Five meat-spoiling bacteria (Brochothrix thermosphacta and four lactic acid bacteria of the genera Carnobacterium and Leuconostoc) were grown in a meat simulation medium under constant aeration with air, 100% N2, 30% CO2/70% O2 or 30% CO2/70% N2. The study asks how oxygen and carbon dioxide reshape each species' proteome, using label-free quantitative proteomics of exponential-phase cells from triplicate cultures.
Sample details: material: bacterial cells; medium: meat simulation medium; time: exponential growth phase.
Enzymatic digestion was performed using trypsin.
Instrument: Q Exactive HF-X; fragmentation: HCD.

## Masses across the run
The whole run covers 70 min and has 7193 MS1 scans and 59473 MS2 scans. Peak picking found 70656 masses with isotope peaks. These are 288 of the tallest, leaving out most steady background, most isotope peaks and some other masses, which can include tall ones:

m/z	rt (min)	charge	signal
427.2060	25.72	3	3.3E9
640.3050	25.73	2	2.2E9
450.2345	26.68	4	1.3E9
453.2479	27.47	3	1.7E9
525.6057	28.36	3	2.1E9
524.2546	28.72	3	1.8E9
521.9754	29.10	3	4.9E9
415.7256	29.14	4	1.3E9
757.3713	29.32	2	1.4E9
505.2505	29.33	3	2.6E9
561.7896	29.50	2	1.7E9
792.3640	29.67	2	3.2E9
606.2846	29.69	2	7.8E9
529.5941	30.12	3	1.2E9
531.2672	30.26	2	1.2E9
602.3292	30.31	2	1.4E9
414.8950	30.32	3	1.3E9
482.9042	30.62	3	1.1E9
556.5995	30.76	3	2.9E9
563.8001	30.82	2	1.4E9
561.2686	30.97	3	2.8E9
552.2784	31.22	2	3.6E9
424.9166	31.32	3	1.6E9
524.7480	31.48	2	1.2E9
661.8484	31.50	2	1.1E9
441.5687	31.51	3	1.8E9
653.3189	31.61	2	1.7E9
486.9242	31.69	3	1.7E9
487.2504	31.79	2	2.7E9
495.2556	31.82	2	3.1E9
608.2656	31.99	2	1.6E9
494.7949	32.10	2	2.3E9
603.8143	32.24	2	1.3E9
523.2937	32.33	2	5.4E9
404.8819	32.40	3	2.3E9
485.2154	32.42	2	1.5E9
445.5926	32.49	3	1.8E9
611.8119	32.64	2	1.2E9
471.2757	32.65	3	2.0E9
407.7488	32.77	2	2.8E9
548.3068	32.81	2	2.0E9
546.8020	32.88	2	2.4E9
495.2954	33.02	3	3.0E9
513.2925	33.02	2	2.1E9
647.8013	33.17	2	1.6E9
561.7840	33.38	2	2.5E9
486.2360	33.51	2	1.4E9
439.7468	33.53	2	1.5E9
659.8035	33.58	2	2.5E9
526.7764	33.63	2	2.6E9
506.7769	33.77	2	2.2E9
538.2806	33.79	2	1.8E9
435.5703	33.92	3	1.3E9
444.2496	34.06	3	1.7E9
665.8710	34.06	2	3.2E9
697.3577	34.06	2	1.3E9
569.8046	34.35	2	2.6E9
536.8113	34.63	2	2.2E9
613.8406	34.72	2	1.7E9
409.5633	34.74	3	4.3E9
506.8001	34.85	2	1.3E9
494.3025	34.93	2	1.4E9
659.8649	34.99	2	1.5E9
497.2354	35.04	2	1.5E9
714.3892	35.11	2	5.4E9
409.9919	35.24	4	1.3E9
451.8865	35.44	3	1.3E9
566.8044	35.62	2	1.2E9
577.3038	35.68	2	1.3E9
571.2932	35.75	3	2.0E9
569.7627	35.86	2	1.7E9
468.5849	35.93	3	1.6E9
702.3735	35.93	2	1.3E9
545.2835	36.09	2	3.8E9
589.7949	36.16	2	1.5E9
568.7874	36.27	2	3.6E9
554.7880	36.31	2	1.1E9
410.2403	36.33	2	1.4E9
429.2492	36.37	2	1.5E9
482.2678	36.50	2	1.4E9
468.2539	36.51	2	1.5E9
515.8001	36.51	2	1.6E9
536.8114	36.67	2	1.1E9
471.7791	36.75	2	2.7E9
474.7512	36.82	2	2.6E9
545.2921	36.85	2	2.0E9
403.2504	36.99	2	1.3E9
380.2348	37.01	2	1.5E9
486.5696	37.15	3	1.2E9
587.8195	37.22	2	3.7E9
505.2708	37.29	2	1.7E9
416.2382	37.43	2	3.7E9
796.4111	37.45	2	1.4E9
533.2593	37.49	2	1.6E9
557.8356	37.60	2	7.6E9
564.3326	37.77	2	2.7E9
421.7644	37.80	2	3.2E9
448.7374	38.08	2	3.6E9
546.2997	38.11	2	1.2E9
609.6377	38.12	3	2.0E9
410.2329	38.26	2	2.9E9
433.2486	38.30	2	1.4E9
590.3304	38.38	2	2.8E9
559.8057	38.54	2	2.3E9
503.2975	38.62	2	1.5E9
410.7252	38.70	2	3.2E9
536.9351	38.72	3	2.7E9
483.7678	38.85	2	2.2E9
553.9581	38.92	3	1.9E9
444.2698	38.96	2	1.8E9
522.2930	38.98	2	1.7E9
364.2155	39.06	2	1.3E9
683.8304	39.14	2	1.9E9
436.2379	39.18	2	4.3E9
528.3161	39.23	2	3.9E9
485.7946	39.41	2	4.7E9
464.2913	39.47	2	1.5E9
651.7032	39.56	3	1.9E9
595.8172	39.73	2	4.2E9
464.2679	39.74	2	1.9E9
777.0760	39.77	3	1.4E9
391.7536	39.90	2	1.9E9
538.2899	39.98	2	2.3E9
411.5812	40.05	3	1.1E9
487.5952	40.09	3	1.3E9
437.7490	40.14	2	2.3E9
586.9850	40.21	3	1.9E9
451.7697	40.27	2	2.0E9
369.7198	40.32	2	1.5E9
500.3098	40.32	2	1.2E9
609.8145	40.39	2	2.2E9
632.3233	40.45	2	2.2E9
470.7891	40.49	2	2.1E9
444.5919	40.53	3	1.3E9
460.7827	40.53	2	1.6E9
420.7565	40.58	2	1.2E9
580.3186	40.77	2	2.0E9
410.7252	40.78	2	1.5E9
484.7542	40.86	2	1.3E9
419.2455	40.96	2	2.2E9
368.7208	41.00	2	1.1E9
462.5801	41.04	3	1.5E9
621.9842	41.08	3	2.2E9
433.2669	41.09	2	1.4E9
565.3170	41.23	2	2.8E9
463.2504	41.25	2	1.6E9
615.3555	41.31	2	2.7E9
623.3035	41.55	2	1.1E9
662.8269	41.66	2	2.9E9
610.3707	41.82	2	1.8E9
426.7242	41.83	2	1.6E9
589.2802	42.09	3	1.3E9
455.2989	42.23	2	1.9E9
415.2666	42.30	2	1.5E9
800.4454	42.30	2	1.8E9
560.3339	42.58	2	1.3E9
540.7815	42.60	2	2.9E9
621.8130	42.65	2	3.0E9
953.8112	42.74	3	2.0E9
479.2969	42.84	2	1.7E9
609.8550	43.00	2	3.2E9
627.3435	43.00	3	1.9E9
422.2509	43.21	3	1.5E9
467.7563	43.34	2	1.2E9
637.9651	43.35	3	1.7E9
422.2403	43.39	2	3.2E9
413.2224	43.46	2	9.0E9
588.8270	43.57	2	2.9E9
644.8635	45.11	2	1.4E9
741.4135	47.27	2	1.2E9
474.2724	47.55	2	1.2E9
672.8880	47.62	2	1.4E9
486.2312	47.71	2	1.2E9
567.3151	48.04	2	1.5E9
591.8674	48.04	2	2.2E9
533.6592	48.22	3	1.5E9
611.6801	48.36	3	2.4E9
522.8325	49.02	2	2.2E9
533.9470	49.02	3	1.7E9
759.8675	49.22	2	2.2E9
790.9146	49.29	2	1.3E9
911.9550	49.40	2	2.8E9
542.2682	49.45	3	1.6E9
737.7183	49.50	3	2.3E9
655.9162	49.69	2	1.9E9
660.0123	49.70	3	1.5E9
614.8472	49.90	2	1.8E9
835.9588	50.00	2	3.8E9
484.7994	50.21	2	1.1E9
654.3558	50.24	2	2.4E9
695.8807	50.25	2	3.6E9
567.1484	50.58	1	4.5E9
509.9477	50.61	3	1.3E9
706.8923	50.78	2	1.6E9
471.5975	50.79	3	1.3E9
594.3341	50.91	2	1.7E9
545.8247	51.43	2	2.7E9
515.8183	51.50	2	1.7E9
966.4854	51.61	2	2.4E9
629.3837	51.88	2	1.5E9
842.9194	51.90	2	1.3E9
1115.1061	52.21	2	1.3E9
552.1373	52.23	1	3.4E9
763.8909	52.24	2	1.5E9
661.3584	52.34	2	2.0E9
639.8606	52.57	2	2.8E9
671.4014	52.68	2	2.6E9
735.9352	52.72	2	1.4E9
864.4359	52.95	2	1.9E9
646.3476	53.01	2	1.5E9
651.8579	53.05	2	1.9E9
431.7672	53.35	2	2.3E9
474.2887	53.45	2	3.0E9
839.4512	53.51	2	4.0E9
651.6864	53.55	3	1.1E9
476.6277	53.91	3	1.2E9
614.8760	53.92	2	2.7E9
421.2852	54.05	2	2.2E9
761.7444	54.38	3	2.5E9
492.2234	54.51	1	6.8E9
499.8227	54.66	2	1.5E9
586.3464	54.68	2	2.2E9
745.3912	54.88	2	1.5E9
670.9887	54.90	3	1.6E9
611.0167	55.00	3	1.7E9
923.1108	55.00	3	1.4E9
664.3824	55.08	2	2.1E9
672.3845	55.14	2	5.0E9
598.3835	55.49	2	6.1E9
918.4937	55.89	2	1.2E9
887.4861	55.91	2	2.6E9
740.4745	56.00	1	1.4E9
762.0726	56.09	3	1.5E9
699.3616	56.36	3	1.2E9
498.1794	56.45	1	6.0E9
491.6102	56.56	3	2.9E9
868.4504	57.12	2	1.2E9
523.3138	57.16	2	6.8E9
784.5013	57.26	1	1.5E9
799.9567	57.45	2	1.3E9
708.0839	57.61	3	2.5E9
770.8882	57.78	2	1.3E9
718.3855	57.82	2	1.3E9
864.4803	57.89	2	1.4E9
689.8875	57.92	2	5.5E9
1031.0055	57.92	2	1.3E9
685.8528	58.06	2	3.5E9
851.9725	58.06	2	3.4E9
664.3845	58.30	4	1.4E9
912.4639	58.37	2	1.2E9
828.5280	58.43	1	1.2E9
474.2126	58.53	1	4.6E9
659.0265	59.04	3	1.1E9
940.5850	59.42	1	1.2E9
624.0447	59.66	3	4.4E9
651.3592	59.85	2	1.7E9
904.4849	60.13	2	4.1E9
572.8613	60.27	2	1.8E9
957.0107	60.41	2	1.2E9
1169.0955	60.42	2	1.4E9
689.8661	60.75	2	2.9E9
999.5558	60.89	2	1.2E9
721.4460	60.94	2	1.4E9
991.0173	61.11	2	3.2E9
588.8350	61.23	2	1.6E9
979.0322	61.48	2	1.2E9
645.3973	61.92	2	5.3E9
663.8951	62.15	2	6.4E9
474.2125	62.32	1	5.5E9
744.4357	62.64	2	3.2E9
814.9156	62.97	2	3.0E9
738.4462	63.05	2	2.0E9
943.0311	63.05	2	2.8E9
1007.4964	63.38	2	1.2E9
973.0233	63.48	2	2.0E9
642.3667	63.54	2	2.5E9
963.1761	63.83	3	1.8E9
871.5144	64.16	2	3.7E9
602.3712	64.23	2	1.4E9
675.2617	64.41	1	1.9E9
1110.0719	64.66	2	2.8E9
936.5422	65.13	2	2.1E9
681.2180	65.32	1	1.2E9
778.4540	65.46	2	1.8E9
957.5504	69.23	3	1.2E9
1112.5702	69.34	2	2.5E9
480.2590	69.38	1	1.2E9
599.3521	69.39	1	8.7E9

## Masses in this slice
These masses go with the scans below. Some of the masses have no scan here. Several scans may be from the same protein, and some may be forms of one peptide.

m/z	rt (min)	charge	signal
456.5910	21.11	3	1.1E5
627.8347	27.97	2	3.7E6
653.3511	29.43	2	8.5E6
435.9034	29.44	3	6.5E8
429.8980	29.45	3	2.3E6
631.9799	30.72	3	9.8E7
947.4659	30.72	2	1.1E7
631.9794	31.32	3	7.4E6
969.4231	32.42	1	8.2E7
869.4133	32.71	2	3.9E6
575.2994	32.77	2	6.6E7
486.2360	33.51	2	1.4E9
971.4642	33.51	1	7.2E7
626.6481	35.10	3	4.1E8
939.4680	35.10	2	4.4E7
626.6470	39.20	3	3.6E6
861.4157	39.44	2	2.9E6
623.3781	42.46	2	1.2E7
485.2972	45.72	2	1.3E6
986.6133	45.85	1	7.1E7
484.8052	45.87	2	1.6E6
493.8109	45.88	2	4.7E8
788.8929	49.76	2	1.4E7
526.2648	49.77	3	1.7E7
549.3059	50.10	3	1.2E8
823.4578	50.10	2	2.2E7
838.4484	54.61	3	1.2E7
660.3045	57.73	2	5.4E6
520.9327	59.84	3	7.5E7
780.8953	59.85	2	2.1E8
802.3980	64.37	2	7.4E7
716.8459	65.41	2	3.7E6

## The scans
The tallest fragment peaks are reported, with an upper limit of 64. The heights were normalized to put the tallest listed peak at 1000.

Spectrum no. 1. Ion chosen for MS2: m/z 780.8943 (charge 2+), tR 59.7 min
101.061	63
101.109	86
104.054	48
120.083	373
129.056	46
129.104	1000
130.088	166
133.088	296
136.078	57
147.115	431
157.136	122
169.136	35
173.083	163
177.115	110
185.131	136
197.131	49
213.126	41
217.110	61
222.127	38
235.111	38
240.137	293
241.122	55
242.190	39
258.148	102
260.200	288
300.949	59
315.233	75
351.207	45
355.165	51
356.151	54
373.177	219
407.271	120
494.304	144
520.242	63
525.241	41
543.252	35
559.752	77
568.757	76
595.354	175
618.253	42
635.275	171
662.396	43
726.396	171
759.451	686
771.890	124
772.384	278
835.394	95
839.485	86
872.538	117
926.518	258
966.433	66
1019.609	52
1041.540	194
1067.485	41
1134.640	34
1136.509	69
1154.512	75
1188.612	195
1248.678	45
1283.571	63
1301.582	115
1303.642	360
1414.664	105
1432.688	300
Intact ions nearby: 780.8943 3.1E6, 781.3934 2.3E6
Peptide call: KEDFDSLMTSFLK (99%)
From: RNA-binding protein S1 (CKN69_09270, A0A2R8A3D4)
Annotation: {"101.109": "a1", "104.054": "immonium M", "120.083": "immonium F", "129.104": "y1-18", "130.088": "y1-17", "147.115": "y1", "235.111": "internal SF", "240.137": "b2-18", "241.122": "b2-17", "242.190": "y2-18", "258.148": "b2", "260.200": "y2", "355.165": "b3-18", "356.151": "b3-17", "373.177": "b3", "407.271": "y3", "494.304": "y4", "520.242": "b4", "525.241": "b9-18^2", "568.757": "b10-18^2", "595.354": "y5", "618.253": "b5-17", "635.275": "b5", "726.396": "y6", "771.890": "p-18^2", "772.384": "p-17^2", "835.394": "b7", "839.485": "y7", "926.518": "y8", "966.433": "b8", "1041.540": "y9", "1067.485": "b9", "1136.509": "b10-18", "1154.512": "b10", "1188.612": "y10", "1283.571": "b11-18", "1301.582": "b11", "1303.642": "y11", "1414.664": "b12", "1432.688": "y12"}

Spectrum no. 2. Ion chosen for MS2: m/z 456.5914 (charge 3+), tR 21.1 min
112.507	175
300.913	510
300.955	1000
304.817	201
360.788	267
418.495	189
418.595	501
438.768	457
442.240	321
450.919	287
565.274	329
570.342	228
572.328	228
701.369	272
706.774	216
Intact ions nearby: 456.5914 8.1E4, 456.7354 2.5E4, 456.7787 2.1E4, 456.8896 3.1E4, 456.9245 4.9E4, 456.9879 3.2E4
Peptide call: RAVDKPESAAPAR (90%)
From: RNA-binding protein S1 (CKN69_09270, A0A2R8A3D4)
Annotation: {"442.240": "b4", "570.342": "b5", "701.369": "y7"}

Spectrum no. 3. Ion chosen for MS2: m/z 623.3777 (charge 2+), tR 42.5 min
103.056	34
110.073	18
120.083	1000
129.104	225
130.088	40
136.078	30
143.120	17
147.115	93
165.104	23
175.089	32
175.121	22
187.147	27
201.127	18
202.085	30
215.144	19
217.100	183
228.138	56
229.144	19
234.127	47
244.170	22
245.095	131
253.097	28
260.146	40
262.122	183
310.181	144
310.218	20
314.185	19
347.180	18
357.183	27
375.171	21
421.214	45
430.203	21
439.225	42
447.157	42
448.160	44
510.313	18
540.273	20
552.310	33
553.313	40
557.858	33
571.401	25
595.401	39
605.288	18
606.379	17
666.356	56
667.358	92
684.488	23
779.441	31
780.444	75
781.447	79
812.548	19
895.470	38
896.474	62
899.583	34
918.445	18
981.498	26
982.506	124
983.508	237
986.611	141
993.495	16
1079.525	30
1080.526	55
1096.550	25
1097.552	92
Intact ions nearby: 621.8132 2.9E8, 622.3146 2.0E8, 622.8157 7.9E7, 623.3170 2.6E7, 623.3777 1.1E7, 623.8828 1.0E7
Peptide call: MKSSQLVAIIR (90%)
From: DUF1797 domain-containing protein (CKN69_07990, A0A2R7ZZF7)
Annotation: {"175.121": "y1", "260.146": "b2", "347.180": "b3", "557.858": "y10^2", "571.401": "y5", "684.488": "y6", "812.548": "y7", "899.583": "y8", "986.611": "y9"}
Probably co-isolated: FNSDINLEYK/2 at m/z 621.81, with y1 147.115, b2 262.122, y2 310.181, y3 439.225, y4 552.310, y5 666.356, y6 779.441, y8 981.498

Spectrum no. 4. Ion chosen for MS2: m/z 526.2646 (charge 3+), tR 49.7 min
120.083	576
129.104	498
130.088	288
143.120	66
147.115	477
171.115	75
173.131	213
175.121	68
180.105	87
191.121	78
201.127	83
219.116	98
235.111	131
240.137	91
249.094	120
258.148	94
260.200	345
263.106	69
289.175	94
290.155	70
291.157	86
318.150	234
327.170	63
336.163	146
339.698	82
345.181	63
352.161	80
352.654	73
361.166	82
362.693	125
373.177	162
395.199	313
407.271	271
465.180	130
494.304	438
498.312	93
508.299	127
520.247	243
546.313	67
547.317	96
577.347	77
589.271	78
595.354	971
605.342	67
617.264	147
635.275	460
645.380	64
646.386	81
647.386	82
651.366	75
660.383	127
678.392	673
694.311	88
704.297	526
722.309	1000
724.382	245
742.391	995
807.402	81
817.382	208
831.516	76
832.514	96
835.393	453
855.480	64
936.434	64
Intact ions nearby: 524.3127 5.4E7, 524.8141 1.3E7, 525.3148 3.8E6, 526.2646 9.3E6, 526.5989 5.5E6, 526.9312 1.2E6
Relative to scan 1, the neutral mass is about 16.00 Da heavier. The peaks in common include that scan's b4, b5, b7, y1, y2, y3, y4 and y5. Moved by the same mass: scan 1's y6 to 742.391, y7 to 855.480.
Peptide call: KEDFDSLM(+15.99)TSFLK (99%)
From: RNA-binding protein S1 (CKN69_09270, A0A2R8A3D4)
Annotation: {"120.083": "immonium F", "129.104": "y1-18", "130.088": "y1-17", "147.115": "y1", "173.131": "internal SL-28", "201.127": "internal SL", "235.111": "internal SF", "240.137": "b2-18", "249.094": "internal M(+15.99)T", "258.148": "b2", "260.200": "y2", "263.106": "internal DF", "289.175": "y5-18^2", "318.150": "internal TSF-18", "336.163": "internal TSF", "345.181": "a3", "352.654": "b6-18^2", "362.693": "y6-18^2", "373.177": "b3", "407.271": "y3", "494.304": "y4", "520.247": "b4", "577.347": "y5-18", "595.354": "y5", "617.264": "b5-18", "635.275": "b5", "678.392": "y6-64", "694.311": "a6", "704.297": "b6-18", "722.309": "b6", "724.382": "y6-18", "742.391": "y6", "807.402": "a7", "817.382": "b7-18", "835.393": "b7", "855.480": "y7"}

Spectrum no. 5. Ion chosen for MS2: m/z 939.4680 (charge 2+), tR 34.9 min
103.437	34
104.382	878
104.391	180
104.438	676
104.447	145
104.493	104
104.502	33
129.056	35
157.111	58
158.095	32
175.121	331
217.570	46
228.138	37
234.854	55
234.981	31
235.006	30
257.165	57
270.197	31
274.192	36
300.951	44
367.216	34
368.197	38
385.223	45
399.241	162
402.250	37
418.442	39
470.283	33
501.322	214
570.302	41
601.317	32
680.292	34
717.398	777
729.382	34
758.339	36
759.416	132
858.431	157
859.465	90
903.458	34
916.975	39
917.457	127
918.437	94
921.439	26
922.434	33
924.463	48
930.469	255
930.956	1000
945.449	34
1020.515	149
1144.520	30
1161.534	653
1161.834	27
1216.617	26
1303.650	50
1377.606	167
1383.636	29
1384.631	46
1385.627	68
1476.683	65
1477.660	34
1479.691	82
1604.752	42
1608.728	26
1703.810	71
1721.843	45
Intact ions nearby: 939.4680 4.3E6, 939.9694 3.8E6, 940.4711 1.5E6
Peptide call: RLEAMQESTDSEVQVR (99%)
From: DUF1797 domain-containing protein (CKN69_07990, A0A2R7ZZF7)
Annotation: {"157.111": "y1-18", "158.095": "y1-17", "175.121": "y1", "228.138": "internal VQ", "257.165": "y2-17", "270.197": "b2", "274.192": "y2", "385.223": "y3-17", "399.241": "b3", "402.250": "y3", "470.283": "b4", "501.322": "y4", "601.317": "b5", "717.398": "y6", "729.382": "b6", "858.431": "b7", "917.457": "a8", "930.469": "p-18^2", "930.956": "p-17^2", "945.449": "b8", "1020.515": "y9", "1144.520": "b10-17", "1161.534": "b10", "1377.606": "b12", "1476.683": "b13", "1479.691": "y13", "1604.752": "b14", "1608.728": "y14", "1703.810": "b15", "1721.843": "y15"}

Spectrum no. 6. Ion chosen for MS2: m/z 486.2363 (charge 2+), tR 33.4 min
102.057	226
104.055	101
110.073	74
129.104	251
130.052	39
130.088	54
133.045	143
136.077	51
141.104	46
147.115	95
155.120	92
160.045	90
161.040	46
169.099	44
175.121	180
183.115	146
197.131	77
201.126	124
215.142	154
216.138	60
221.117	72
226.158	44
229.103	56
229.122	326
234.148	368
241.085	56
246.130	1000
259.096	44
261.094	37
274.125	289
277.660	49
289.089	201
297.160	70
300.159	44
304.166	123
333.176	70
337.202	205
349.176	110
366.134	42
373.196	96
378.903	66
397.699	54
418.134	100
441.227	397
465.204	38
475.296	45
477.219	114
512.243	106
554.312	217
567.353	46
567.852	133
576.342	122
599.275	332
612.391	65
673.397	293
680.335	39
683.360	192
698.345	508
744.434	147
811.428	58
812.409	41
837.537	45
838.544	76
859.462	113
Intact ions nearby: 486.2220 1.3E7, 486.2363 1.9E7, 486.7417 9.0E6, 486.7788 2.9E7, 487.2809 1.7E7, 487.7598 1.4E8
Peptide call: C(+57.02)LVSYDSK (99%)
From: DUF1797 domain-containing protein (CKN69_07990, A0A2R7ZZF7)
Annotation: {"129.104": "y1-18", "130.088": "y1-17", "133.045": "a1", "136.077": "immonium Y", "147.115": "y1", "216.138": "y2-18", "234.148": "y2", "246.130": "a2", "274.125": "b2", "349.176": "y3", "366.134": "internal SYD", "373.196": "b3", "465.204": "internal VSYD", "512.243": "y4", "599.275": "y5", "680.335": "y6-18", "698.345": "y6", "811.428": "y7"}

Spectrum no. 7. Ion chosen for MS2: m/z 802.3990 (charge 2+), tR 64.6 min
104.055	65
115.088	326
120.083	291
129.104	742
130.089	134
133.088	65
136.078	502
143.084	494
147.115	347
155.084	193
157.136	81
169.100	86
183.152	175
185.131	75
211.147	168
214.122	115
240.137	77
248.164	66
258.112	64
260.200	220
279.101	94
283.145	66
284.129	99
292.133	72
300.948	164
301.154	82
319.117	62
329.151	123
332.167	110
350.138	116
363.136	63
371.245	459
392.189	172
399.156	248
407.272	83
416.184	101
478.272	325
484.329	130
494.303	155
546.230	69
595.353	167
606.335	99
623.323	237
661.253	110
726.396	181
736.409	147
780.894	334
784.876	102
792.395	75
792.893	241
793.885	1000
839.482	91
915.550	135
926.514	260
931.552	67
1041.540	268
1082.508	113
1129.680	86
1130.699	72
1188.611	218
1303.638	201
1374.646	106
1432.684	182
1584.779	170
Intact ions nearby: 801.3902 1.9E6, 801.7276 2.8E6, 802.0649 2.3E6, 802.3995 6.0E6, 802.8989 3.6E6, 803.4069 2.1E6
Relative to scan 1, this peptide measures about 43.01 Da heavier. Recurring here: that scan's y5, y6, y7, y8, y9, y10, y11 and y12. Shifted by that mass: that scan's b2 to 301.154, b3 to 416.184.
Peptide call: (+43.01)-KEDFDSLMTSFLK (90%)
From: RNA-binding protein S1 (CKN69_09270, A0A2R8A3D4)
Annotation: {"104.055": "immonium M", "120.083": "immonium F", "129.104": "y1-18", "130.089": "y1-17", "147.115": "y1", "260.200": "y2", "283.145": "b2-18", "284.129": "b2-17", "301.154": "b2", "332.167": "internal SLM", "350.138": "internal FDS", "399.156": "b3-17", "407.272": "y3", "416.184": "b3", "494.303": "y4", "546.230": "b4-17", "595.353": "y5", "661.253": "b5-17", "726.396": "y6", "793.885": "p-17^2", "839.482": "y7", "926.514": "y8", "1041.540": "y9", "1188.611": "y10", "1303.638": "y11", "1432.684": "y12"}

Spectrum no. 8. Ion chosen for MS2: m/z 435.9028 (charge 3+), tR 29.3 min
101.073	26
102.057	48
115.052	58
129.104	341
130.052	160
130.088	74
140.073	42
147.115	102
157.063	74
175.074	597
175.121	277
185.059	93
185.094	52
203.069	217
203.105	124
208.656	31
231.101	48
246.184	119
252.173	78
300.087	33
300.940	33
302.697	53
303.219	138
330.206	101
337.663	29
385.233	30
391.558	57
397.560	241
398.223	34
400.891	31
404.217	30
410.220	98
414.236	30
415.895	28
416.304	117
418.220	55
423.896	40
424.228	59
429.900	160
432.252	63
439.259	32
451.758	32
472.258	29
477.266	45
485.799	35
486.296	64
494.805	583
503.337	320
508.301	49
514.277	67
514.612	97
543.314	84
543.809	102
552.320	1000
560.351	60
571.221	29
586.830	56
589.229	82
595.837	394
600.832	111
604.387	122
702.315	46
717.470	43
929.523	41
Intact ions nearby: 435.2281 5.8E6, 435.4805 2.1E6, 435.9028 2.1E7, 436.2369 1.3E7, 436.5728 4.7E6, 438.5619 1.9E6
Peptide call: DSDDRLTSLKR (99%)
From: RNA-binding protein S1 (CKN69_09270, A0A2R8A3D4)
Annotation: {"175.074": "a2", "175.121": "y1", "185.059": "b2-18", "203.069": "b2", "208.656": "y3^2", "252.173": "y4^2", "300.087": "b3-18", "302.697": "y5^2", "303.219": "y2", "330.206": "y8^3", "397.560": "y10^3", "416.304": "y3", "429.900": "p-18^3", "485.799": "y8-18^2", "486.296": "y8-17^2", "494.805": "y8^2", "503.337": "y4", "543.314": "y9-18^2", "543.809": "y9-17^2", "552.320": "y9^2", "571.221": "b5-18", "586.830": "y10-18^2", "589.229": "b5", "595.837": "y10^2", "604.387": "y5", "702.315": "b6", "717.470": "y6"}

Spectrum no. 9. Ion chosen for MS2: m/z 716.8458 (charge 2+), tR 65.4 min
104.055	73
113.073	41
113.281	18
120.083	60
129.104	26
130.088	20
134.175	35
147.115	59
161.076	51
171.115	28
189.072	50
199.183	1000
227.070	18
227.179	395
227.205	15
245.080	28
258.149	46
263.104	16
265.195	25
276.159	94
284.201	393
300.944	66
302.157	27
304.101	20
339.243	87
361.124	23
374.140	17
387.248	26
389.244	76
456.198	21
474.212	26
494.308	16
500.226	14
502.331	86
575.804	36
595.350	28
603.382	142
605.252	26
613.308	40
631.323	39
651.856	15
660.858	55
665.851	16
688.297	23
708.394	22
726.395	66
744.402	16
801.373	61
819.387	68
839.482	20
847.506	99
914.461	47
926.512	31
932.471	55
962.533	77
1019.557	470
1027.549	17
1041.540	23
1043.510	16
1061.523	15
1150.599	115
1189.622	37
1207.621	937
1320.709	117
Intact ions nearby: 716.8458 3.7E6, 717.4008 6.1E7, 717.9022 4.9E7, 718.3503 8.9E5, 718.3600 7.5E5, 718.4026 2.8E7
Compared with scan 1, the neutral mass is about 128.10 Da lighter. Recurring here: scan 1's y1, y4, y5, y6, y7, y8 and y9. Shifted by that mass: scan 1's b3 to 245.080 (b2 here).
Peptide call: EDFDSLMTSFLK (90%)
From: RNA-binding protein S1 (CKN69_09270, A0A2R8A3D4)
Annotation: {"104.055": "immonium M", "120.083": "immonium F", "129.104": "y1-18", "130.088": "y1-17", "147.115": "y1", "227.070": "b2-18", "245.080": "b2", "374.140": "b3-18", "494.308": "y4", "595.350": "y5", "726.395": "y6", "839.482": "y7", "926.512": "y8", "1041.540": "y9"}
Probably co-isolated: ILGMGDMLTLIEK/2 at m/z 717.40, with b2 227.179, y2 276.159, b3 284.201, y3 389.244, y4 502.331, y5 603.382, y7 847.506, b9 932.471, y8 962.533, y9 1019.557, y10 1150.599, y11 1207.621, y12 1320.709

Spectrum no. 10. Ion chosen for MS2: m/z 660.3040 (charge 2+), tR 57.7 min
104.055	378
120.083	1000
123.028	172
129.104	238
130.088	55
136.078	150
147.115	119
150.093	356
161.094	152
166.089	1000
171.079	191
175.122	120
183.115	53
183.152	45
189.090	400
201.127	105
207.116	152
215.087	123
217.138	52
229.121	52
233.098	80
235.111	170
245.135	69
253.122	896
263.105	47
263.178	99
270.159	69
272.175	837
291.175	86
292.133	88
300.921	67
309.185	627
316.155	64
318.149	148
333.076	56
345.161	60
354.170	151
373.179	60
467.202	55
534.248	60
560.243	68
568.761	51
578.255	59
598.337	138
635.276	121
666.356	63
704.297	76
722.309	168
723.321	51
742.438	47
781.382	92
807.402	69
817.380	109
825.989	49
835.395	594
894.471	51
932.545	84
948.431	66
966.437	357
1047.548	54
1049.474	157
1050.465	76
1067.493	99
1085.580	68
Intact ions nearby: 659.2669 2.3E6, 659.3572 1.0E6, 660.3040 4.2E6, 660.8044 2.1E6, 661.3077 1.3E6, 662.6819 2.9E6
Compared with scan 1, the neutral mass is about 241.18 Da lighter. Recurring here: scan 1's b3, b5, b7, b8 and b9. Moved by the same mass: scan 1's y3 to 166.089 (y1 here), y4 to 253.122 (y2 here), y5 to 354.170 (y3 here).
Peptide call: KEDFDSLMTSF (99%)
From: RNA-binding protein S1 (CKN69_09270, A0A2R8A3D4)
Annotation: {"104.055": "immonium M", "120.083": "immonium F", "161.094": "internal TS-28", "166.089": "y1", "171.079": "internal TS-18", "183.115": "internal SL-18", "189.090": "internal TS", "201.127": "internal SL", "215.087": "internal MT-18", "217.138": "internal LM-28", "233.098": "internal MT", "235.111": "y2-18", "245.135": "internal LM", "253.122": "y2", "263.105": "internal DF", "316.155": "internal DSL", "354.170": "y3", "373.179": "b3", "467.202": "y4-18", "534.248": "b9^2", "568.761": "b10-18^2", "635.276": "b5", "704.297": "b6-18", "722.309": "b6", "807.402": "a7", "817.380": "b7-18", "835.395": "b7", "948.431": "b8-18", "966.437": "b8", "1049.474": "b9-18", "1050.465": "b9-17", "1067.493": "b9"}

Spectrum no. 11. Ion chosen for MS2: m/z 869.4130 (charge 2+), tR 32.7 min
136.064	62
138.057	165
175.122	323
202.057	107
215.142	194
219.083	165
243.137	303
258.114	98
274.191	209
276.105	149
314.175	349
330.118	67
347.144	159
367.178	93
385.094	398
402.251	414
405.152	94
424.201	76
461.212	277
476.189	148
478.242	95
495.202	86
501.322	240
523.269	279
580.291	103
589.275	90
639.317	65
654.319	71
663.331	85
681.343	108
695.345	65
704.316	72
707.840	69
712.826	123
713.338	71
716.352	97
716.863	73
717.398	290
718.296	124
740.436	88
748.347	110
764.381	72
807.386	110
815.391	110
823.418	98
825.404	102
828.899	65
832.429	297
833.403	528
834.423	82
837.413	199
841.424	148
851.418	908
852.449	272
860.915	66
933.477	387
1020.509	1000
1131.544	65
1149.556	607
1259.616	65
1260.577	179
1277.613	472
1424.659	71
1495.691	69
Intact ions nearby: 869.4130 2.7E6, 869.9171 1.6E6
Relative to scan 5, the neutral mass is about 140.11 Da lighter. Shared peaks include scan 5's y1, y2, y3, y4, y6 and y9. Shifted by that mass: that scan's b5 to 461.212 (b4 here), b6 to 589.275 (b5 here).
Peptide call: LEAM(+15.99)QESTDSEVQVR (99%)
From: DUF1797 domain-containing protein (CKN69_07990, A0A2R7ZZF7)
Annotation: {"175.122": "y1", "215.142": "a2", "219.083": "internal AM(+15.99)", "243.137": "b2", "258.114": "internal QE", "274.191": "y2", "276.105": "internal M(+15.99)Q", "314.175": "b3", "347.144": "internal AM(+15.99)Q", "402.251": "y3", "405.152": "internal M(+15.99)QE", "461.212": "b4", "476.189": "internal EAM(+15.99)Q", "501.322": "y4", "589.275": "b5", "639.317": "y11^2", "654.319": "b6-64", "704.316": "y12-17^2", "712.826": "y12^2", "716.352": "y13-64^2", "717.398": "y6", "748.347": "y13^2", "832.429": "y7", "837.413": "p-64^2", "933.477": "y8", "1020.509": "y9", "1131.544": "y10-18", "1149.556": "y10", "1259.616": "y11-18", "1260.577": "y11-17", "1277.613": "y11", "1424.659": "y12", "1495.691": "y13"}

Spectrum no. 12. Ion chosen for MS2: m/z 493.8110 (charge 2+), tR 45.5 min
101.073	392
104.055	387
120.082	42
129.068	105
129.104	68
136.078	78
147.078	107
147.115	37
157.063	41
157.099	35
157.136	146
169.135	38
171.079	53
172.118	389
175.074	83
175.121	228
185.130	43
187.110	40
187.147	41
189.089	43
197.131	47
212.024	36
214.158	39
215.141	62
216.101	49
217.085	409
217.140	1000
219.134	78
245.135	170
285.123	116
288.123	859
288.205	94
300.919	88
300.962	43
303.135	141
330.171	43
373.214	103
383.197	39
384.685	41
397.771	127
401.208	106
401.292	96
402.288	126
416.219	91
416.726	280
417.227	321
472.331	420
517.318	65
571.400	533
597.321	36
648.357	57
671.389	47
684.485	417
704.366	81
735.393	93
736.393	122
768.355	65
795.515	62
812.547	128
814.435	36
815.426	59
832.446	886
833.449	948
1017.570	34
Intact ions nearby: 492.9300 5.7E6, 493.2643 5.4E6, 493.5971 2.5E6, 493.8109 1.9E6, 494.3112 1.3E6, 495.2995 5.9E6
Relative to scan 3, the neutral mass is about 259.13 Da lighter. Recurring here: scan 3's y1, y5, y6 and y7.
Peptide call: SSQLVAIIR (99%)
From: DUF1797 domain-containing protein (CKN69_07990, A0A2R7ZZF7)
Annotation: {"101.073": "immonium Q", "147.078": "a2", "157.063": "b2-18", "175.074": "b2", "175.121": "y1", "285.123": "b3-18", "288.205": "y2", "303.135": "b3", "401.292": "y3", "416.219": "b4", "472.331": "y4", "571.400": "y5", "684.485": "y6", "795.515": "y7-17", "812.547": "y7"}
Probably co-isolated: MLTDAIPSMDKVR/3 at m/z 492.93, with b2 245.135, y3 402.288, y4 517.318, y5 648.357, y6 735.393, y7 832.446

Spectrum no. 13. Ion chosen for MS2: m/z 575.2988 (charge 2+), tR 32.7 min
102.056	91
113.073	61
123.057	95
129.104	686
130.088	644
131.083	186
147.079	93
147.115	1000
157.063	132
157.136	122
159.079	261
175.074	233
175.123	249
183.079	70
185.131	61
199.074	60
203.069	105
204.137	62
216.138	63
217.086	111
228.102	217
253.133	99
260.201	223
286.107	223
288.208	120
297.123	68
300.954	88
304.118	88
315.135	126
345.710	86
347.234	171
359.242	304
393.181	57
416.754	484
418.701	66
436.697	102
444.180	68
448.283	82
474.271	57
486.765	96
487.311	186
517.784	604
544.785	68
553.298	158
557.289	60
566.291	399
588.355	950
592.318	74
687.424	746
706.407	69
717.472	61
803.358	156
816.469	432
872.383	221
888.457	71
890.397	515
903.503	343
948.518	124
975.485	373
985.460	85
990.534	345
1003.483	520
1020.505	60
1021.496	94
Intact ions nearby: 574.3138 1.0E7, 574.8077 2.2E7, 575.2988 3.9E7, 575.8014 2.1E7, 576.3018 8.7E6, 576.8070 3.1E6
Against scan 8, the neutral mass is about 156.10 Da lighter. Recurring here: scan 8's b2. Shifted by that mass, divided by the ion's charge: scan 8's y2 to 147.115 (y1 here), y3 to 260.201 (y2 here), y4 to 347.234 (y3 here), y5 to 448.283 (y4 here), y8^2 to 416.754 (y7^2 here).
Peptide call: DSDDRLTSLK (99%)
From: RNA-binding protein S1 (CKN69_09270, A0A2R8A3D4)
Annotation: {"129.104": "y1-18", "130.088": "y1-17", "147.115": "y1", "175.074": "a2", "203.069": "b2", "260.201": "y2", "347.234": "y3", "359.242": "y6^2", "393.181": "b7-18^2", "416.754": "y7^2", "436.697": "b8-18^2", "448.283": "y4", "474.271": "y8^2", "517.784": "y9^2", "566.291": "p-18^2", "717.472": "y6", "803.358": "b7", "872.383": "b8-18", "890.397": "b8", "975.485": "a9", "1003.483": "b9"}

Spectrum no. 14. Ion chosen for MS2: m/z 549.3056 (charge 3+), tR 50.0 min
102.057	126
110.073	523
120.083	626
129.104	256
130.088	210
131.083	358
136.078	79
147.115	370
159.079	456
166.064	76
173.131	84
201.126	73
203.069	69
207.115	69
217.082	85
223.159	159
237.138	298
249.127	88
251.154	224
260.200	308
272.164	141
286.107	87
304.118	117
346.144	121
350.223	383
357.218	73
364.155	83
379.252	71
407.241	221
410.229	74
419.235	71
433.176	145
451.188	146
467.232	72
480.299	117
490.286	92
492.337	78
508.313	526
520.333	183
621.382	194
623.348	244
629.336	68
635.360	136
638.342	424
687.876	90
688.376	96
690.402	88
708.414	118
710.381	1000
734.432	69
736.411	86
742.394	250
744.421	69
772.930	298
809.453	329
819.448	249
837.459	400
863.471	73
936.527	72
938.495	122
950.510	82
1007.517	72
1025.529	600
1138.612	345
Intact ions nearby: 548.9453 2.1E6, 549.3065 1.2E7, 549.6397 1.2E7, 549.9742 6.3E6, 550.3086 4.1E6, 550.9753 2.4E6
Peptide call: TGLVHISEVSDTFIK (99%)
From: RNA-binding protein S1 (CKN69_09270, A0A2R8A3D4)
Annotation: {"102.057": "immonium E", "110.073": "immonium H", "120.083": "immonium F", "129.104": "y1-18", "130.088": "y1-17", "131.083": "a2", "147.115": "y1", "159.079": "b2", "173.131": "internal IS-28", "201.126": "internal IS", "203.069": "internal SD", "223.159": "internal HI-28", "237.138": "internal VH", "249.127": "internal TF", "251.154": "internal HI", "260.200": "y2", "272.164": "b3", "286.107": "internal SDT-18", "304.118": "internal SDT", "350.223": "internal LVH", "410.229": "b8-18^2", "419.235": "b8^2", "451.188": "internal SDTF", "467.232": "internal HISE", "490.286": "b5-18", "621.382": "b6", "623.348": "y5", "629.336": "y11-18^2", "638.342": "y11^2", "687.876": "y12^2", "688.376": "y12^2 isotope", "690.402": "b7-18", "708.414": "b7", "710.381": "y6", "744.421": "y13^2", "772.930": "y14^2", "809.453": "y7", "819.448": "b8-18", "837.459": "b8", "936.527": "b9", "938.495": "y8", "1007.517": "y9-18", "1025.529": "y9", "1138.612": "y10"}
Probably co-isolated: FSEVFEAIR/2 at m/z 549.29, with b3 364.155, y5 635.360, y6 734.432, y7 863.471, y8 950.510

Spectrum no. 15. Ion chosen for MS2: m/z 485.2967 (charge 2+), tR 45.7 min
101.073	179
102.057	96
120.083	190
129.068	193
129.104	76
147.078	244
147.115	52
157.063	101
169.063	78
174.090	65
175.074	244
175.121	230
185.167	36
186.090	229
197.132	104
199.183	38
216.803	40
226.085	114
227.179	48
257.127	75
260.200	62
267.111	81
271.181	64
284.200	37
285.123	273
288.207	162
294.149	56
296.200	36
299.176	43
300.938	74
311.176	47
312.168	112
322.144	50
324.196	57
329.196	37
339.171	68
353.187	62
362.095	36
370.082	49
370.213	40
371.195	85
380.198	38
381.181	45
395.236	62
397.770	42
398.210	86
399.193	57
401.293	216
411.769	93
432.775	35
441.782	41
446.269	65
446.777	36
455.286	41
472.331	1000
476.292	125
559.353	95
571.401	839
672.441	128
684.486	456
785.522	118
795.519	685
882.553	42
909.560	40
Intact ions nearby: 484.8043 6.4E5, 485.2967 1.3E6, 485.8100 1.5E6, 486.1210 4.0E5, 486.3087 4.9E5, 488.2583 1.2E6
Against scan 12, this peptide measures about 17.03 Da lighter. Recurring here: that scan's b2, y1, y2, y3, y4, y5 and y6. Shifted by that mass: that scan's b4 to 399.193, y7 to 795.519.
Peptide call: SSQ(-17.03)LVAIIR (90%)
From: DUF1797 domain-containing protein (CKN69_07990, A0A2R7ZZF7)
Annotation: {"147.078": "a2", "157.063": "b2-18", "175.074": "b2", "175.121": "y1", "199.183": "internal II-28", "227.179": "internal II", "271.181": "y2-17", "284.200": "internal LVA", "288.207": "y2", "324.196": "internal Q(-17.03)LV", "371.195": "a4", "381.181": "b4-18", "395.236": "internal Q(-17.03)LVA", "399.193": "b4", "401.293": "y3", "432.775": "y8-18^2", "441.782": "y8^2", "472.331": "y4", "476.292": "p-18^2", "571.401": "y5", "684.486": "y6", "795.519": "y7", "882.553": "y8"}

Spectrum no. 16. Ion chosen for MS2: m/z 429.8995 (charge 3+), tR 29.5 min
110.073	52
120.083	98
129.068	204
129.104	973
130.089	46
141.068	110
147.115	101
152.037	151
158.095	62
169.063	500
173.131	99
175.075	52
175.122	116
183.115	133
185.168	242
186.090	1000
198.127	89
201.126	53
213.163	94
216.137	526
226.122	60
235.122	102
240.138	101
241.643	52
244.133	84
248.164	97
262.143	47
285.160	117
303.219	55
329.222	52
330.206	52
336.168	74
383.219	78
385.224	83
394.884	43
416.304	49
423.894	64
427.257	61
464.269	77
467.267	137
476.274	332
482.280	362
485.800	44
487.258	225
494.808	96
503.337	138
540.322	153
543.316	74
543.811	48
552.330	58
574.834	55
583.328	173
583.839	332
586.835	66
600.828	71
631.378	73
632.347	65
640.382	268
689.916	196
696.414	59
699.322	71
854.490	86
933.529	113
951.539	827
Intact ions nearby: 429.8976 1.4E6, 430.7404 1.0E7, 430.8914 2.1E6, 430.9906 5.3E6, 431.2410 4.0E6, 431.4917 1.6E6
Peptide call: DSDD(-18.01)RLTSLKR (10%); else DSDDRLT(-18.01)SLKR (10%); else DSD(-18.01)DRLTSLKR (10%)
From: RNA-binding protein S1 (CKN69_09270, A0A2R8A3D4), if the peptide is right
Annotation, taking the likeliest candidate: {"158.095": "y1-17", "175.075": "a2", "175.122": "y1", "303.219": "y2", "416.304": "y3", "423.894": "p-18^3", "485.800": "y8^2", "503.337": "y4", "543.316": "y9^2", "586.835": "y10^2"}

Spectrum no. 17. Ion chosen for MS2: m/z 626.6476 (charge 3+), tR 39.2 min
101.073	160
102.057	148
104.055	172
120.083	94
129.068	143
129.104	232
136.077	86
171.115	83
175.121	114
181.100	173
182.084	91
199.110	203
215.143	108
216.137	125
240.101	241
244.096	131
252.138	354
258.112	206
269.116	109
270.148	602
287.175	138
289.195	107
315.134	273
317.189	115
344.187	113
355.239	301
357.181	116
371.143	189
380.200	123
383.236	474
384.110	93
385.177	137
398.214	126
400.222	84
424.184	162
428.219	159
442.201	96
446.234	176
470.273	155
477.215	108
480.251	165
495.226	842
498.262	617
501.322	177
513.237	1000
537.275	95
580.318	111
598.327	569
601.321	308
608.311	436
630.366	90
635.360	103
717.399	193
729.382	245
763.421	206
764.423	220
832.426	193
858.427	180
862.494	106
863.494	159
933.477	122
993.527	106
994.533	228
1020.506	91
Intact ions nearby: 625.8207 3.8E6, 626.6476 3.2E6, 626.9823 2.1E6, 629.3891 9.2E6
Same neutral mass as scan 5, at another charge, but 4 min later. Shared peaks include that scan's b5, b6, b7, y1, y4, y6 and y9.
Peptide call: RLEAMQESTDSEVQVR (99%)
From: DUF1797 domain-containing protein (CKN69_07990, A0A2R7ZZF7)
Annotation: {"101.073": "immonium Q", "102.057": "immonium E", "104.055": "immonium M", "175.121": "y1", "501.322": "y4", "601.321": "b5", "630.366": "y5", "717.399": "y6", "729.382": "b6", "832.426": "y7", "858.427": "b7", "933.477": "y8", "1020.506": "y9"}

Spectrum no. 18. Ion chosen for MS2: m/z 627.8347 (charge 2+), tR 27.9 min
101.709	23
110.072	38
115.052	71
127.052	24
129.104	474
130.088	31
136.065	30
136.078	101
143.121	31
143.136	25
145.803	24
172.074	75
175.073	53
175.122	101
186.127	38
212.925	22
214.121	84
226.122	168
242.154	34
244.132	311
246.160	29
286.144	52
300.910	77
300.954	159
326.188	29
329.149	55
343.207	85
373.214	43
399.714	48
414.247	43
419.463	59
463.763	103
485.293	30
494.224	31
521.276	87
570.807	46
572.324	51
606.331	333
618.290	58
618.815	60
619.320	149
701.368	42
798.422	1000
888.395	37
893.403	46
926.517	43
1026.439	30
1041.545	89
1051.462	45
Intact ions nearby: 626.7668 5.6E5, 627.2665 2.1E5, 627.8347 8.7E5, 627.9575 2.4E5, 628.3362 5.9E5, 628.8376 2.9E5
Peptide call: (+43.01)-AVDKPESAAPAR (85%)
From: RNA-binding protein S1 (CKN69_09270, A0A2R8A3D4)
Annotation: {"115.052": "b1", "175.122": "y1", "186.127": "a2", "214.121": "b2", "244.132": "internal DK", "246.160": "y2", "326.188": "y3-17", "329.149": "b3", "399.714": "y8^2", "414.247": "y4", "463.763": "y9^2", "485.293": "y5", "521.276": "y10^2", "570.807": "y11^2", "572.324": "y6", "619.320": "p-17^2", "701.368": "y7", "798.422": "y8", "926.517": "y9", "1041.545": "y10"}

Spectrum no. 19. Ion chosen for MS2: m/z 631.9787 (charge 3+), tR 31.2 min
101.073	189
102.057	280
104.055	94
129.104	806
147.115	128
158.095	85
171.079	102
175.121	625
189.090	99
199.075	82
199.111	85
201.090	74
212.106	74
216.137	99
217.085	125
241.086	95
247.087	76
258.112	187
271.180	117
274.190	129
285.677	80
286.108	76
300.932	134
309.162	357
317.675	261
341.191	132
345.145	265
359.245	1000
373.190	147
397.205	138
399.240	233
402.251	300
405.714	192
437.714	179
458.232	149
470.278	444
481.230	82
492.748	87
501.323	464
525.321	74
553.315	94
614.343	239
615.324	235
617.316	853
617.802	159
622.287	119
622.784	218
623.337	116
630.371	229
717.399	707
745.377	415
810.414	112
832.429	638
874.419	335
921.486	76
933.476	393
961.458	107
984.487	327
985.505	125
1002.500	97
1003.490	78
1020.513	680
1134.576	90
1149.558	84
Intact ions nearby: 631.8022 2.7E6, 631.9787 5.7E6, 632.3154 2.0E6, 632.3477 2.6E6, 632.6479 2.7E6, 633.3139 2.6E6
Against scan 5, this peptide measures about 15.99 Da heavier. Recurring here: scan 5's b3, b4, y1, y2, y3, y4, y6 and y9. Shifted by that mass: scan 5's b5 to 617.316, b6 to 745.377, b7 to 874.419, b8 to 961.458.
Peptide call: RLEAM(+15.99)QESTDSEVQVR (99%)
From: DUF1797 domain-containing protein (CKN69_07990, A0A2R7ZZF7)
Annotation: {"101.073": "immonium Q", "102.057": "immonium E", "104.055": "immonium M", "158.095": "y1-17", "171.079": "internal ST-18", "175.121": "y1", "189.090": "internal ST", "199.075": "internal ES-18", "201.090": "internal EA", "217.085": "internal ES", "258.112": "internal QE", "274.190": "y2", "309.162": "b5^2", "345.145": "internal QES", "373.190": "b6^2", "399.240": "b3", "402.251": "y3", "437.714": "b7^2", "458.232": "y8-18^2", "470.278": "b4", "481.230": "b8^2", "501.323": "y4", "553.315": "b5-64", "617.316": "b5", "630.371": "y5", "717.399": "y6", "745.377": "b6", "832.429": "y7", "874.419": "b7", "933.476": "y8", "961.458": "b8", "1002.500": "y9-18", "1003.490": "y9-17", "1020.513": "y9", "1149.558": "y10"}

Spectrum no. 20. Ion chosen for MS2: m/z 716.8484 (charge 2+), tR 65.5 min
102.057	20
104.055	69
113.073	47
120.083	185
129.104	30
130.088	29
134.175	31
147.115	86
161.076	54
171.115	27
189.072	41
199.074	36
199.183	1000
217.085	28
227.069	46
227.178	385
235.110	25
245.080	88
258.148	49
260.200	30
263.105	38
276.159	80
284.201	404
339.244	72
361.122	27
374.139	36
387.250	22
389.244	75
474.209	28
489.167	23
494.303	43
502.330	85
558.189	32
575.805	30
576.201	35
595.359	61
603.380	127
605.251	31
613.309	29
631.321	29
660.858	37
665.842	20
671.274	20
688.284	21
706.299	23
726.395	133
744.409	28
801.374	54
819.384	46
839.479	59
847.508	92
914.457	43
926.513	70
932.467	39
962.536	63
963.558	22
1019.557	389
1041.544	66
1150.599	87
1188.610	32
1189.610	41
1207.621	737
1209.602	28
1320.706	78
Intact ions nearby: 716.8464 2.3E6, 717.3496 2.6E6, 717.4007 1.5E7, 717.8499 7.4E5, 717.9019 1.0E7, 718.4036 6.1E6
Same precursor as scan 9 and at about the same time. The peaks in common include scan 9's b2, y1, y4, y6, y7, y8 and y9.
Peptide call: EDFDSLMTSFLK (99%)
From: RNA-binding protein S1 (CKN69_09270, A0A2R8A3D4)
Annotation: {"102.057": "a1", "104.055": "immonium M", "120.083": "immonium F", "129.104": "y1-18", "130.088": "y1-17", "147.115": "y1", "217.085": "a2", "227.069": "b2-18", "245.080": "b2", "260.200": "y2", "374.139": "b3-18", "489.167": "b4-18", "494.303": "y4", "576.201": "b5-18", "726.395": "y6", "839.479": "y7", "926.513": "y8", "1041.544": "y9", "1188.610": "y10", "1189.610": "y10 isotope"}
Probably co-isolated: ILGMGDMLTLIEK/2 at m/z 717.40, with b2 227.178, y2 276.159, b3 284.201, y3 389.244, y4 502.330, y5 603.380, y7 847.508, b9 932.467, y8 962.536, y9 1019.557, y10 1150.599, y11 1207.621, y12 1320.706

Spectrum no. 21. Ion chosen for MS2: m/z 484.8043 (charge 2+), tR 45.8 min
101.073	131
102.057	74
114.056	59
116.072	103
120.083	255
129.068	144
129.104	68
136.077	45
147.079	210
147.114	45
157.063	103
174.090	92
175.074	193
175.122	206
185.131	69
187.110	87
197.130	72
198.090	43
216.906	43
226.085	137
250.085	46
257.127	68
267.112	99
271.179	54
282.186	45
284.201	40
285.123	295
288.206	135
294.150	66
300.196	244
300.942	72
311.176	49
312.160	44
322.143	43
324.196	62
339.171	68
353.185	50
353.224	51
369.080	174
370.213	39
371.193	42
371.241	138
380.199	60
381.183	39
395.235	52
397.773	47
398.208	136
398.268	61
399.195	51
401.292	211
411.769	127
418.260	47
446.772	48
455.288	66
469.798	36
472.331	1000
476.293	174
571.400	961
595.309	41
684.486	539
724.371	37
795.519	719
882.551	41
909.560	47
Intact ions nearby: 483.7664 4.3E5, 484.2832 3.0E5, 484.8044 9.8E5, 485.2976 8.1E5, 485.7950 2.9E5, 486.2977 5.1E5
Peptide call: unidentified

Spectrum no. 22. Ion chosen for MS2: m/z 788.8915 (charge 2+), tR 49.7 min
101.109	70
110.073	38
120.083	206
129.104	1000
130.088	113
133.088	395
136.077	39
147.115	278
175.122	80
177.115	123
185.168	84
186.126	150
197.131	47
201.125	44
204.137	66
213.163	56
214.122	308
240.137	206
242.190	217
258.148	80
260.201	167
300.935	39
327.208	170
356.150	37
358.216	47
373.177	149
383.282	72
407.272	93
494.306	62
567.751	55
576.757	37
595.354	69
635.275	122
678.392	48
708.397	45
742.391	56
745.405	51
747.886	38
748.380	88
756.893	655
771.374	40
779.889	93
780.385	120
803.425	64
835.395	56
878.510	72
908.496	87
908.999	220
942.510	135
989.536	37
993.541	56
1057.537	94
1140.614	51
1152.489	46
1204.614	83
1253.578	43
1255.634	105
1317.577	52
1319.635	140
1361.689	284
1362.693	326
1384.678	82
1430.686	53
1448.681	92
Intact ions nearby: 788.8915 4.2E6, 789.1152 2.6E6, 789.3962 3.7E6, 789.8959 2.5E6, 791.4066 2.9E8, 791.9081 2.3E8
The same neutral mass as scan 4, at another charge and at about the same time. Recurring here: that scan's b5, b7, y1, y2, y3, y4, y5 and y6.
Peptide call: KEDFDSLM(+15.99)TSFLK (99%)
From: RNA-binding protein S1 (CKN69_09270, A0A2R8A3D4)
Annotation: {"101.109": "a1", "120.083": "immonium F", "129.104": "y1-18", "130.088": "y1-17", "147.115": "y1", "240.137": "b2-18", "242.190": "y2-18", "258.148": "b2", "260.201": "y2", "356.150": "b3-17", "373.177": "b3", "407.272": "y3", "494.306": "y4", "576.757": "b10-18^2", "595.354": "y5", "635.275": "b5", "678.392": "y6-64", "742.391": "y6", "756.893": "p-64^2", "779.889": "p-18^2", "780.385": "p-17^2", "835.395": "b7", "878.510": "y8-64", "942.510": "y8", "993.541": "y9-64", "1057.537": "y9", "1140.614": "y10-64", "1204.614": "y10", "1253.578": "b11-64", "1255.634": "y11-64", "1317.577": "b11", "1319.635": "y11", "1384.678": "y12-64", "1448.681": "y12"}

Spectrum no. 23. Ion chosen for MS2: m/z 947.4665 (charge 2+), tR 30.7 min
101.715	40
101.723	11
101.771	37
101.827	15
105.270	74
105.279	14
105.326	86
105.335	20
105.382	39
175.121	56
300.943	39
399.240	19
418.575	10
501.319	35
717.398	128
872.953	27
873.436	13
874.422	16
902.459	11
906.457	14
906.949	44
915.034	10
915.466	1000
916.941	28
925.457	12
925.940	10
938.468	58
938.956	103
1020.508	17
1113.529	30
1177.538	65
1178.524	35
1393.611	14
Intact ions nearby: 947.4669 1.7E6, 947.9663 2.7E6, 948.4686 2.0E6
The same neutral mass as scan 19, at another charge and at about the same time. Shared peaks include scan 19's b3, b7, y1, y4, y6 and y9.
Peptide call: RLEAM(+15.99)QESTDSEVQVR (90%)
From: DUF1797 domain-containing protein (CKN69_07990, A0A2R7ZZF7)
Annotation: {"175.121": "y1", "399.240": "b3", "501.319": "y4", "717.398": "y6", "874.422": "b7", "915.466": "y8-18", "938.468": "p-18^2", "938.956": "p-17^2", "1020.508": "y9", "1113.529": "b10-64", "1177.538": "b10", "1393.611": "b12"}

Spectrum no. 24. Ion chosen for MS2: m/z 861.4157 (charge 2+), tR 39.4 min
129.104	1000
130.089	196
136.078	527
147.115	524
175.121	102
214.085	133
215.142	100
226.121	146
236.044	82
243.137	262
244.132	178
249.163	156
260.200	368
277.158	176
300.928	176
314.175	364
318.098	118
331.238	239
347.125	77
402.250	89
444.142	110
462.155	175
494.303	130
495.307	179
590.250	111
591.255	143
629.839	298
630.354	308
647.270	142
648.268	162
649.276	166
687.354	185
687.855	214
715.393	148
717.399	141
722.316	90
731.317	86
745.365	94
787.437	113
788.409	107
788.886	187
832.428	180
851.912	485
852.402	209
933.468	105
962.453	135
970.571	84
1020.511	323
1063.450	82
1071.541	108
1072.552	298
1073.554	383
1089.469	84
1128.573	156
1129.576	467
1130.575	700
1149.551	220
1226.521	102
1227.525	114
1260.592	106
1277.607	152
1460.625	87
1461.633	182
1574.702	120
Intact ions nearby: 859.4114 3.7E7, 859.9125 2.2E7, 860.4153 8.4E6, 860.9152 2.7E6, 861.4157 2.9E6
Against scan 11, the neutral mass is about 15.99 Da lighter. Recurring here: that scan's y1, y3, y6, y7, y8, y9, y10 and y11.
Peptide call: LEAMQESTDSEVQVR (99%)
From: DUF1797 domain-containing protein (CKN69_07990, A0A2R7ZZF7)
Annotation: {"175.121": "y1", "215.142": "a2", "243.137": "b2", "314.175": "b3", "402.250": "y3", "717.399": "y6", "832.428": "y7", "852.402": "p-18^2", "933.468": "y8", "1020.511": "y9", "1149.551": "y10", "1260.592": "y11-17", "1277.607": "y11"}

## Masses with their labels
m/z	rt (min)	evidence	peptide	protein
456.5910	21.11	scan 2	RAVDKPESAAPAR	RNA-binding protein S1 (A0A2R8A3D4)
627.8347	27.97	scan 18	(+43.01)-AVDKPESAAPAR	RNA-binding protein S1 (A0A2R8A3D4)
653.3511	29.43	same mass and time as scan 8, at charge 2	DSDDRLTSLKR	RNA-binding protein S1 (A0A2R8A3D4)
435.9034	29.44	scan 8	DSDDRLTSLKR	RNA-binding protein S1 (A0A2R8A3D4)
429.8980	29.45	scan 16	DSDD(-18.01)RLTSLKR (only a guess)	RNA-binding protein S1 (A0A2R8A3D4), if the peptide is right
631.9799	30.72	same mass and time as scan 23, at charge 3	RLEAM(+15.99)QESTDSEVQVR	DUF1797 domain-containing protein (A0A2R7ZZF7)
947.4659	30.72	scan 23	RLEAM(+15.99)QESTDSEVQVR	DUF1797 domain-containing protein (A0A2R7ZZF7)
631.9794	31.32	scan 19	RLEAM(+15.99)QESTDSEVQVR	DUF1797 domain-containing protein (A0A2R7ZZF7)
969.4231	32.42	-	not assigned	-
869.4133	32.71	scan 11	LEAM(+15.99)QESTDSEVQVR	DUF1797 domain-containing protein (A0A2R7ZZF7)
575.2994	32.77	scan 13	DSDDRLTSLK	RNA-binding protein S1 (A0A2R8A3D4)
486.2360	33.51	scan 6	C(+57.02)LVSYDSK	DUF1797 domain-containing protein (A0A2R7ZZF7)
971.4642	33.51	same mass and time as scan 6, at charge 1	C(+57.02)LVSYDSK	DUF1797 domain-containing protein (A0A2R7ZZF7)
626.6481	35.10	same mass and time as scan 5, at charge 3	RLEAMQESTDSEVQVR	DUF1797 domain-containing protein (A0A2R7ZZF7)
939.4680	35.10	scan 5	RLEAMQESTDSEVQVR	DUF1797 domain-containing protein (A0A2R7ZZF7)
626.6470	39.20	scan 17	RLEAMQESTDSEVQVR	DUF1797 domain-containing protein (A0A2R7ZZF7)
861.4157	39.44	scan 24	LEAMQESTDSEVQVR	DUF1797 domain-containing protein (A0A2R7ZZF7)
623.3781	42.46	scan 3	MKSSQLVAIIR	DUF1797 domain-containing protein (A0A2R7ZZF7)
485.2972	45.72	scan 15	SSQ(-17.03)LVAIIR	DUF1797 domain-containing protein (A0A2R7ZZF7)
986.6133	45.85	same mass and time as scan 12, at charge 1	SSQLVAIIR	DUF1797 domain-containing protein (A0A2R7ZZF7)
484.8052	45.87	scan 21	not assigned	-
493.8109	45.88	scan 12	SSQLVAIIR	DUF1797 domain-containing protein (A0A2R7ZZF7)
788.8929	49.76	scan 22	KEDFDSLM(+15.99)TSFLK	RNA-binding protein S1 (A0A2R8A3D4)
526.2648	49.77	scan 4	KEDFDSLM(+15.99)TSFLK	RNA-binding protein S1 (A0A2R8A3D4)
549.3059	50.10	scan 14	TGLVHISEVSDTFIK	RNA-binding protein S1 (A0A2R8A3D4)
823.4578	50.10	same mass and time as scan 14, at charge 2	TGLVHISEVSDTFIK	RNA-binding protein S1 (A0A2R8A3D4)
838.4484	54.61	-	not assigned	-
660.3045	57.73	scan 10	KEDFDSLMTSF	RNA-binding protein S1 (A0A2R8A3D4)
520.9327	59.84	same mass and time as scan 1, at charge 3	KEDFDSLMTSFLK	RNA-binding protein S1 (A0A2R8A3D4)
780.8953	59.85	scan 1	KEDFDSLMTSFLK	RNA-binding protein S1 (A0A2R8A3D4)
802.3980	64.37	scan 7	(+43.01)-KEDFDSLMTSFLK	RNA-binding protein S1 (A0A2R8A3D4)
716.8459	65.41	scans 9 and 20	EDFDSLMTSFLK	RNA-binding protein S1 (A0A2R8A3D4)

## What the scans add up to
- Scans 1, 2, 4, 7, 8, 9, 10, 13, 14, 18, 20 and 22: 8 peptides of RNA-binding protein S1 (CKN69_09270, A0A2R8A3D4). These scans cover residues 30-44, 75-87 and 129-152 of its 166 residues. Scan 16 may belong here too.
- Scans 3, 5, 6, 11, 12, 15, 17, 19, 23 and 24: 5 peptides of DUF1797 domain-containing protein (CKN69_07990, A0A2R7ZZF7). These scans cover residues 1-27 and 37-44 of its 77 residues.